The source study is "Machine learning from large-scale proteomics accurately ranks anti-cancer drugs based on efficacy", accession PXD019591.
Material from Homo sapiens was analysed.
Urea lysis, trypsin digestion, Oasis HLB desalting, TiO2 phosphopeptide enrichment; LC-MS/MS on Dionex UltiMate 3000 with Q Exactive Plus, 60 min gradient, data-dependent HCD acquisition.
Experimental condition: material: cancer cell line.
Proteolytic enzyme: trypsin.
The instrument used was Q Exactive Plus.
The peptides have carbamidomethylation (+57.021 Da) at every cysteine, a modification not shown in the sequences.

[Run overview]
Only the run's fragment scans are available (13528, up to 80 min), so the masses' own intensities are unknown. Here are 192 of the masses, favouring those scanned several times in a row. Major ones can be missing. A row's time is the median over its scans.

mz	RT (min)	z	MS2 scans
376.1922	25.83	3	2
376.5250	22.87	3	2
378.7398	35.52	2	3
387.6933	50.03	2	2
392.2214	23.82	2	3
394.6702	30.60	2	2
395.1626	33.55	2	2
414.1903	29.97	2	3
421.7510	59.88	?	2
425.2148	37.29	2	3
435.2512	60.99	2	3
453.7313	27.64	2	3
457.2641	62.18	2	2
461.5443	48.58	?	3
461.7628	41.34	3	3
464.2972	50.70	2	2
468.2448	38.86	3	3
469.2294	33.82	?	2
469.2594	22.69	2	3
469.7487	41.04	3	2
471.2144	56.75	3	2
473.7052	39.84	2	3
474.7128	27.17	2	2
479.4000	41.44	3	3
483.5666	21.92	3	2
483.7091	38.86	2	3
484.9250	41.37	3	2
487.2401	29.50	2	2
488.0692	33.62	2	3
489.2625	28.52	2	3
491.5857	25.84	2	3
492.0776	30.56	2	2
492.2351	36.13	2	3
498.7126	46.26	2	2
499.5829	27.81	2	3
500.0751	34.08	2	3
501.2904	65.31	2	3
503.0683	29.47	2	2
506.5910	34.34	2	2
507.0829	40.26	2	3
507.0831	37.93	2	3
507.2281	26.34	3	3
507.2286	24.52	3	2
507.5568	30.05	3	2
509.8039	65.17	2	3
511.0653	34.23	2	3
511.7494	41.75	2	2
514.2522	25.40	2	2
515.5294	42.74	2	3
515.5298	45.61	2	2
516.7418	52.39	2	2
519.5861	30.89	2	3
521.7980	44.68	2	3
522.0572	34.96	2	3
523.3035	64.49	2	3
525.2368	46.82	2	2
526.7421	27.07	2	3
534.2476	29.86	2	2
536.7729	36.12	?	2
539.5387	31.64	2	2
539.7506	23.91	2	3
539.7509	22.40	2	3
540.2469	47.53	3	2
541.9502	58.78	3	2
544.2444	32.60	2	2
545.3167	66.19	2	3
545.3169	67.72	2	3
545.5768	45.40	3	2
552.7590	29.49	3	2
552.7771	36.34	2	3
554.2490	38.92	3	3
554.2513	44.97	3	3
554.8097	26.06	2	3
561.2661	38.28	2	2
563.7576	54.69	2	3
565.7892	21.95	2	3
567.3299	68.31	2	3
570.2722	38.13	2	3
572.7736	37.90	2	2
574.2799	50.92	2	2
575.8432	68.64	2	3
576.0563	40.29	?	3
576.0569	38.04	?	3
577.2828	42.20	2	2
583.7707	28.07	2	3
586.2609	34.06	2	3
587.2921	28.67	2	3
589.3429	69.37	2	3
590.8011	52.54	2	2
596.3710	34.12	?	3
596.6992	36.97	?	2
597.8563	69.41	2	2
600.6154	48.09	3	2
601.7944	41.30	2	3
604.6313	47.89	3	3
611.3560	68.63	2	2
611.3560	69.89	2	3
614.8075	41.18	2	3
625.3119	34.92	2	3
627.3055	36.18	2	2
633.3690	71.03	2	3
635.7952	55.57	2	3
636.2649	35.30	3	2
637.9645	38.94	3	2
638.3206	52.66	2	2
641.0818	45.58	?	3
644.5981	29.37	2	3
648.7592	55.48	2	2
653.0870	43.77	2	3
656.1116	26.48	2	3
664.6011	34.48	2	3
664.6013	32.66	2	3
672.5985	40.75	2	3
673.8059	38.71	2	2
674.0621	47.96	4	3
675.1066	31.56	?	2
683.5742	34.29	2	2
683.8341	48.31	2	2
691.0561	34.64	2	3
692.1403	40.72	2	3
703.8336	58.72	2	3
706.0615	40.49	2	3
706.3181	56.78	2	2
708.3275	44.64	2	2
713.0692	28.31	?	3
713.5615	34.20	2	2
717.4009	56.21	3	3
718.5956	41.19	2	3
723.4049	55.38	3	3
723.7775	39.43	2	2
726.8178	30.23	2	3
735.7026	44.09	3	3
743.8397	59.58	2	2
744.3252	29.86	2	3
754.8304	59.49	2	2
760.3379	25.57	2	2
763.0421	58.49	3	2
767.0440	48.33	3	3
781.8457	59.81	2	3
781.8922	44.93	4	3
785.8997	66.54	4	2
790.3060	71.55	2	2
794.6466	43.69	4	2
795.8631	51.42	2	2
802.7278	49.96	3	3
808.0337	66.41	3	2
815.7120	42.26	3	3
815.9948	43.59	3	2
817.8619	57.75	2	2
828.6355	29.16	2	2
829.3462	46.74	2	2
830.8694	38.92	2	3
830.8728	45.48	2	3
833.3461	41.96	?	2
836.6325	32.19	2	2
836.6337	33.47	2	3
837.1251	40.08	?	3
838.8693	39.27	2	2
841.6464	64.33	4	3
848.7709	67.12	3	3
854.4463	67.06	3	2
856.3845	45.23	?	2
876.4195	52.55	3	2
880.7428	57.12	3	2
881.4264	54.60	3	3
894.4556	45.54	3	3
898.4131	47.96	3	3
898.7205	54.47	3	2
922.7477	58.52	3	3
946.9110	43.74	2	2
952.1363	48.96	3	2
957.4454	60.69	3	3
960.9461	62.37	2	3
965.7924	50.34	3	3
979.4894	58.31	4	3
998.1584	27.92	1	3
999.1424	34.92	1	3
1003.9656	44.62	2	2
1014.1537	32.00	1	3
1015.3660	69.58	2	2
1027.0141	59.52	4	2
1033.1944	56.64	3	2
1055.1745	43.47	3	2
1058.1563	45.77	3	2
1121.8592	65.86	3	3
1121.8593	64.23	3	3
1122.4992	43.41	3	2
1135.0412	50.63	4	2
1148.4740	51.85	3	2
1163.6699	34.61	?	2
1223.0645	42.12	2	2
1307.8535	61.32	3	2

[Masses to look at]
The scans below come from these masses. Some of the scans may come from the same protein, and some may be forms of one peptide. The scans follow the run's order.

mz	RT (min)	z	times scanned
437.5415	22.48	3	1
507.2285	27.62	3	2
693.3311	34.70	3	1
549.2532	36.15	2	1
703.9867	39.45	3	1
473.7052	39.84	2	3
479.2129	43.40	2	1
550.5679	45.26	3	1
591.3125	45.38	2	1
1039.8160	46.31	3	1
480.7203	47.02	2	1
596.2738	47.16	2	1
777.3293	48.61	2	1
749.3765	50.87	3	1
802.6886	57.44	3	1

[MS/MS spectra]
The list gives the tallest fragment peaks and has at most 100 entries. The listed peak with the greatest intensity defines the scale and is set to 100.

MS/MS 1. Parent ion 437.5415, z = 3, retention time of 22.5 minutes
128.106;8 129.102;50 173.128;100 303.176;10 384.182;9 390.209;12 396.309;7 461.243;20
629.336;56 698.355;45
Rank 1: SLGEKS[Phospho]PAASGAR, 80% or S[Phospho]LGEKSPAASGAR, 5%
Same sequence; the site is what is uncertain.
Peak identities for the first candidate: {"173.128": "a2", "303.176": "y3", "390.209": "y4", "461.243": "y5", "629.336": "y7", "698.355": "y8-H3PO4"}

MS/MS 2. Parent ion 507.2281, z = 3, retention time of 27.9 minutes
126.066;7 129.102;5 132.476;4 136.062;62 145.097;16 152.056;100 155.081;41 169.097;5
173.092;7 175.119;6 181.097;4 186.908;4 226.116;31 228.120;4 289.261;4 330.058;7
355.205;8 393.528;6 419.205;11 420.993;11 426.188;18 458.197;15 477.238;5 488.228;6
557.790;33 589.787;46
Rank 1: no confident match

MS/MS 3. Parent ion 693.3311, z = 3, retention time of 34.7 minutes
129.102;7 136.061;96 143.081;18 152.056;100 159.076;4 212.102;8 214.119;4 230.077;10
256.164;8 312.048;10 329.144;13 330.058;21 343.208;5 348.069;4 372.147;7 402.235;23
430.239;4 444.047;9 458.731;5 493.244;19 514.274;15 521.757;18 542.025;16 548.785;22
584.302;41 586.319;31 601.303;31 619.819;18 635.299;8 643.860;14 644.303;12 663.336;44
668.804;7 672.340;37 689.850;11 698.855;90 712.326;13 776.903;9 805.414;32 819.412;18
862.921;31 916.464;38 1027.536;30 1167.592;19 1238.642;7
Rank 1: AALDGGVASAAS[Phospho]PESKPSPGTK, 99%
Peak identities: {"129.102": "y1-H2O", "143.081": "b2", "159.076": "int(AS)", "214.119": "int(GGV)", "230.077": "int(DGG)", "256.164": "b3", "329.144": "int(DGGV)", "402.235": "y4", "514.274": "y10++", "548.785": "y11-H3PO4++", "584.302": "b7", "586.319": "y6", "619.819": "y13-H3PO4++", "663.336": "y14-H3PO4++", "668.804": "y13++", "698.855": "y15-H3PO4++", "712.326": "y14++", "776.903": "y17-H3PO4++", "805.414": "y18-H3PO4++", "862.921": "y19-H3PO4++", "1027.536": "y10", "1167.592": "y12-H3PO4", "1238.642": "y13-H3PO4"}

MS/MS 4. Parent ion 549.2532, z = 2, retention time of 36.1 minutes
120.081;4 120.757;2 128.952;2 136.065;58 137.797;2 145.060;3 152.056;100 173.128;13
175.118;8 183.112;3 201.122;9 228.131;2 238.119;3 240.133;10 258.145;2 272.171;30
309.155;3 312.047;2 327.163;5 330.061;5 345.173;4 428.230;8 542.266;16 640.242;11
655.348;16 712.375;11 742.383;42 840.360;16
Rank 1: GSISLNSS[Phospho]PR, 85% or GSISLNS[Phospho]SPR, 15%
Same sequence; the site is what is uncertain.
Peak identities for the first candidate: {"145.060": "b2", "173.128": "int(SI-CO)", "175.118": "y1", "183.112": "int(SI-H2O)", "201.122": "int(SI)", "228.131": "int(LN)", "240.133": "b3-H2O", "258.145": "b3", "272.171": "y2", "327.163": "b4-H2O", "345.173": "b4", "542.266": "y5-H3PO4", "640.242": "y5", "655.348": "y6-H3PO4", "742.383": "y7-H3PO4", "840.360": "y7"}

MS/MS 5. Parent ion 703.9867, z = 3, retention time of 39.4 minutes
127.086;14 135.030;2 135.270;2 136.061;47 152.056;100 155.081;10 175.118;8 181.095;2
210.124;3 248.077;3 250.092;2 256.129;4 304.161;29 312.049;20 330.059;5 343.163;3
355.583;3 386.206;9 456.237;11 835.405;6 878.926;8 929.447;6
Rank 1: GPTSTSIDNIDGT[Phospho]PVRDER, 85% or something unlisted, 15%
Peak identities: {"127.086": "a2", "155.081": "b2", "175.118": "y1", "256.129": "b3", "304.161": "y2", "343.163": "b4", "386.206": "y6++", "456.237": "y8-H3PO4++", "835.405": "y15-H3PO4++", "878.926": "y16-H3PO4++", "929.447": "y17-H3PO4++"}

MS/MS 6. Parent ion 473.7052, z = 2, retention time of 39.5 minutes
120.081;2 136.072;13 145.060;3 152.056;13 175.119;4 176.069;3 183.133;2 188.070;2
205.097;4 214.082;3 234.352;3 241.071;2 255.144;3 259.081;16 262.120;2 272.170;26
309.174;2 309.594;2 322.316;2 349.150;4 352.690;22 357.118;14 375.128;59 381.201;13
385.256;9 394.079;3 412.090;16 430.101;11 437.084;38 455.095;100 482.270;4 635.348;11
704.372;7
Rank 1: SGS[Phospho]YSLPR, 98%
Peak identities: {"145.060": "b2", "175.119": "y1", "214.082": "b3-H3PO4", "255.144": "y2-NH3", "272.170": "y2", "309.174": "y5-H2O++", "352.690": "y6-H3PO4++", "381.201": "y7-H3PO4++", "385.256": "y3", "635.348": "y5", "704.372": "y6-H3PO4"}

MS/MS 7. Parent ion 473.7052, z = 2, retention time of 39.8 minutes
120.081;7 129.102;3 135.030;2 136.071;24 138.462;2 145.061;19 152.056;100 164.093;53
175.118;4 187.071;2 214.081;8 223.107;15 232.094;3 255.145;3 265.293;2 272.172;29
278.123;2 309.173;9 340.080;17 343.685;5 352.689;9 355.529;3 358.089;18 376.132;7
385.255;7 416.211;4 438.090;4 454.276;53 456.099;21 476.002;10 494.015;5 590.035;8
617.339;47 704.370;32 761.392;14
Same precursor as scan 6 and at about the same time. A modification may sit on another residue here, which would move the fragments between the two sites. The peaks in common include that scan's b2, y1, y2 and y3.
Rank 1: SGSYS[Phospho]LPR, 99%
Peak identities: {"145.061": "b2", "175.118": "y1", "214.081": "b3-H2O", "232.094": "b3", "255.145": "y2-NH3", "272.172": "y2", "309.173": "y5-H3PO4++", "352.689": "y6-H3PO4++", "385.255": "y3", "454.276": "y4-H3PO4", "617.339": "y5-H3PO4", "704.370": "y6-H3PO4", "761.392": "y7-H3PO4"}

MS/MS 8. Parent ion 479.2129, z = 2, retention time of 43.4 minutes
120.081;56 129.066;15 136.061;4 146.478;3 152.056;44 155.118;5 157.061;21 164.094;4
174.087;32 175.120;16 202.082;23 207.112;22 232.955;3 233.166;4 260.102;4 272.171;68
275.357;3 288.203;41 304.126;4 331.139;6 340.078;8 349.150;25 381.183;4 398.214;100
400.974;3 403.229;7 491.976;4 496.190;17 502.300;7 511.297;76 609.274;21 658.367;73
Rank 1: NSFLGS[Phospho]PR, 99%
Peak identities: {"120.081": "F immonium", "174.087": "a2", "175.120": "y1", "202.082": "b2", "272.171": "y2", "331.139": "b3-H2O", "349.150": "b3", "398.214": "y4-H3PO4", "496.190": "y4", "511.297": "y5-H3PO4", "609.274": "y5", "658.367": "y6-H3PO4"}

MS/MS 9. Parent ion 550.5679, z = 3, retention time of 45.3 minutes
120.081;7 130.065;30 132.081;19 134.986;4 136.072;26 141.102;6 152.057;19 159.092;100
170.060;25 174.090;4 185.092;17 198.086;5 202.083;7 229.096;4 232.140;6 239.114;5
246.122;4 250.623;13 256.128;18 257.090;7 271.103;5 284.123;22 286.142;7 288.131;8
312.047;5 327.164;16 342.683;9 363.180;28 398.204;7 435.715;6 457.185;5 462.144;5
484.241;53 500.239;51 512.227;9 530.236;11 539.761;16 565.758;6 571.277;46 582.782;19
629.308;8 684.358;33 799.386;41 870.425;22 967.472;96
Rank 1: WSNS[Phospho]QPADLAHMGR, 90% or WS[Phospho]NSQPADLAHMGR, 5%
Same sequence; the site is what is uncertain.
Peak identities for the first candidate: {"159.092": "W immonium", "202.083": "int(SN)", "232.140": "y2", "246.122": "a2", "250.623": "y4++", "284.123": "int(PAD)", "286.142": "y5++", "342.683": "y6++", "363.180": "y3", "435.715": "y8++", "457.185": "b4-H3PO4", "484.241": "y9++", "500.239": "y4", "539.761": "y10-NH3++", "571.277": "y5", "582.782": "y11-H3PO4++", "684.358": "y6", "799.386": "y7", "870.425": "y8", "967.472": "y9"}

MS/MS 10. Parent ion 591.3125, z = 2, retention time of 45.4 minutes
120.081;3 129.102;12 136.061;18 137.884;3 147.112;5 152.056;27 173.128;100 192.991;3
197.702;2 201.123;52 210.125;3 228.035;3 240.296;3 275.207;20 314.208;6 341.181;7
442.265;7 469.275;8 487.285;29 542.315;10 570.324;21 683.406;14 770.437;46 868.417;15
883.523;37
Rank 1: SLLSLT[Phospho]PDKK, 98%
Peak identities: {"129.102": "y1-H2O", "147.112": "y1", "173.128": "a2", "201.123": "b2", "275.207": "y2", "314.208": "b3", "341.181": "int(PDK)", "442.265": "y8-H3PO4++", "469.275": "y4-H2O", "487.285": "y4", "542.315": "parent-H3PO4++", "570.324": "y5-H3PO4", "683.406": "y6-H3PO4", "770.437": "y7-H3PO4", "868.417": "y7", "883.523": "y8-H3PO4"}

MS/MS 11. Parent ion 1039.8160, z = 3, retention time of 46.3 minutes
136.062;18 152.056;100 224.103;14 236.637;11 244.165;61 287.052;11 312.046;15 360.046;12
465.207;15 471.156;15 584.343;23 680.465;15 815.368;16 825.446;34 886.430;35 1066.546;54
Rank 1: TNLTSQSSTTNLPGSPGSPGS[Phospho]PGSPGSPGSVPK, 25% or TNLTSQSSTTNLPGSPGS[Phospho]PGSPGSPGSPGSVPK, 20% or TNLTSQSSTTNLPGS[Phospho]PGSPGSPGSPGSPGSVPK, 10% or something unlisted, 45%
Same sequence; the site is what is uncertain.
Peak identities for the first candidate: {"244.165": "y2", "584.343": "y6", "825.446": "y9", "886.430": "y21-H3PO4++", "1066.546": "y12"}

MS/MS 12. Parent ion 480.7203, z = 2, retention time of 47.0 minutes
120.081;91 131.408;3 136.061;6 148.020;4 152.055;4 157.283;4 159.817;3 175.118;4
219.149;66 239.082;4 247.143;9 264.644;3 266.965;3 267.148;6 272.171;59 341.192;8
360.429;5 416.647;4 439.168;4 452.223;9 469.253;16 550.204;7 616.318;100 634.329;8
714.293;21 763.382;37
Rank 1: VFFQS[Phospho]PR, 99%
Peak identities: {"120.081": "F immonium", "175.118": "y1", "219.149": "a2", "247.143": "b2", "272.171": "y2", "341.192": "y3-H3PO4", "439.168": "y3", "469.253": "y4-H3PO4", "550.204": "y4-NH3", "616.318": "y5-H3PO4", "714.293": "y5", "763.382": "y6-H3PO4"}

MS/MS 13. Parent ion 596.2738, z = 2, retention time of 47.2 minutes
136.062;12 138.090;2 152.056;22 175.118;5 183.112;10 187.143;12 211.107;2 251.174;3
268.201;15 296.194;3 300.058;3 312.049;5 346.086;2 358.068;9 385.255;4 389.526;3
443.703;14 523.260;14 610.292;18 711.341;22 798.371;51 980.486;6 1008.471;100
Rank 1: IS[Phospho]ISTSGGSFR, 99%
Peak identities: {"175.118": "y1", "183.112": "b2-H3PO4", "296.194": "b3-H3PO4", "523.260": "y5", "610.292": "y6", "711.341": "y7", "798.371": "y8"}

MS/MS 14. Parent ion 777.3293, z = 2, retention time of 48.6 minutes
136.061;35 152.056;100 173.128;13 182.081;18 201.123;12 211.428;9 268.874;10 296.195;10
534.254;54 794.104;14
Rank 1: LSLEGDHS[Phospho]TPPSAY, 30% or LSLEGDHST[Phospho]PPSAY, 25% or something unlisted, 45%
Same sequence; the site is what is uncertain.
Peak identities for the first candidate: {"173.128": "a2", "182.081": "y1", "201.123": "b2", "296.195": "b3-H2O", "534.254": "y5"}

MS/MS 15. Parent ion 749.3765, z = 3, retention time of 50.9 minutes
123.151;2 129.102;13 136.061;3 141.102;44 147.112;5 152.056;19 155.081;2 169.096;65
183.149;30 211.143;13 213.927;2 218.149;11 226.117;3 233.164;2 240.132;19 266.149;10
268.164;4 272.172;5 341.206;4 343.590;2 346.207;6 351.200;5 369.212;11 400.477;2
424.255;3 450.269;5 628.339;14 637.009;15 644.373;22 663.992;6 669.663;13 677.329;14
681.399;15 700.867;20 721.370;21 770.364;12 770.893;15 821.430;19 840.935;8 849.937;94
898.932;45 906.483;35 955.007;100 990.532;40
Rank 1: APAPLGTVADSLRAS[Phospho]DGQLQAK, 55% or APAPLGTVADS[Phospho]LRASDGQLQAK, 45%
Same sequence; the site is what is uncertain.
Peak identities for the first candidate: {"129.102": "y1-H2O", "141.102": "a2", "147.112": "y1", "169.096": "b2", "183.149": "int(PL-CO)", "211.143": "int(PL)", "218.149": "y2", "240.132": "b3", "266.149": "int(PAP)", "268.164": "int(PLG)", "346.207": "y3", "369.212": "int(PLGT)", "450.269": "b5", "628.339": "y12-H3PO4++", "644.373": "y6", "669.663": "y19+++", "677.329": "y12++", "721.370": "y14-H3PO4++", "770.364": "y14++", "821.430": "y16-H3PO4++", "849.937": "y17-H3PO4++", "898.932": "y17++", "906.483": "y18-H3PO4++", "955.007": "y19-H3PO4++", "990.532": "y20-H3PO4++"}

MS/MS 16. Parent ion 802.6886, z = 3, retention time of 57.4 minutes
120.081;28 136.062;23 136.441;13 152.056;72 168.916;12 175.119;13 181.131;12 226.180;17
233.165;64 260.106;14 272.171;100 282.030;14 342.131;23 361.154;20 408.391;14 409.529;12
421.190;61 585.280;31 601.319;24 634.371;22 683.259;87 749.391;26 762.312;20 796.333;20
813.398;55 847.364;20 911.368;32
Rank 1: FICVTPTTCSNTIDLPM[Oxidation]S[Phospho]PR, 90%
Peak identities: {"120.081": "F immonium", "175.119": "y1", "233.165": "a2", "260.106": "int(CV)", "272.171": "y2", "342.131": "y5++", "361.154": "int(CVT)", "421.190": "b3", "585.280": "y5-H3PO4", "683.259": "y5", "796.333": "y6", "813.398": "y7-H3PO4", "911.368": "y7"}

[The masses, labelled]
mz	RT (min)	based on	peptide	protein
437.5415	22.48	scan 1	SLGEKS[Phospho]PAASGAR (site uncertain)	SURF6
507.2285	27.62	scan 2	not assigned	-
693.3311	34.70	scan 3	AALDGGVASAAS[Phospho]PESKPSPGTK	CRYBG1
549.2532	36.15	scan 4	GSISLNSS[Phospho]PR (site uncertain)	MAP3K20
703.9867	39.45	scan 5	GPTSTSIDNIDGT[Phospho]PVRDER	RPRD2
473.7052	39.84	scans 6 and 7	SGSYS[Phospho]LPR	SARG
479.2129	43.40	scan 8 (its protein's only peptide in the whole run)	NSFLGS[Phospho]PR	BRSK1 (or a close relative) (rests on one peptide)
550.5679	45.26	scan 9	WSNS[Phospho]QPADLAHMGR (site uncertain)	SH2D3A
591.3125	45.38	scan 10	SLLSLT[Phospho]PDKK	FAM83B
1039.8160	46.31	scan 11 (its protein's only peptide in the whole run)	TNLTSQSSTTNLPGSPGSPGS[Phospho]PGSPGSPGSVPK (only a guess)	PPP4R3A, if the peptide is right (rests on one peptide)
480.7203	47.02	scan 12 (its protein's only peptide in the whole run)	VFFQS[Phospho]PR	PPP1R14C (rests on one peptide)
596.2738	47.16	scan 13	IS[Phospho]ISTSGGSFR	KRT5 (or a close relative), a contaminant
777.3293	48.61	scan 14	LSLEGDHS[Phospho]TPPSAY (only a guess)	ANXA2 (or a close relative), if the peptide is right
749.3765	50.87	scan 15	APAPLGTVADSLRAS[Phospho]DGQLQAK (site uncertain)	SH2D3A
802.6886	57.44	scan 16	FICVTPTTCSNTIDLPM[Oxidation]S[Phospho]PR	STAT3

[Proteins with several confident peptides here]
- Scans 9 and 15: 2 peptides of SH2 domain-containing protein 3A (SH2D3A, Q9BRG2). These scans cover residues 144-157 and 187-208 of its 576 residues.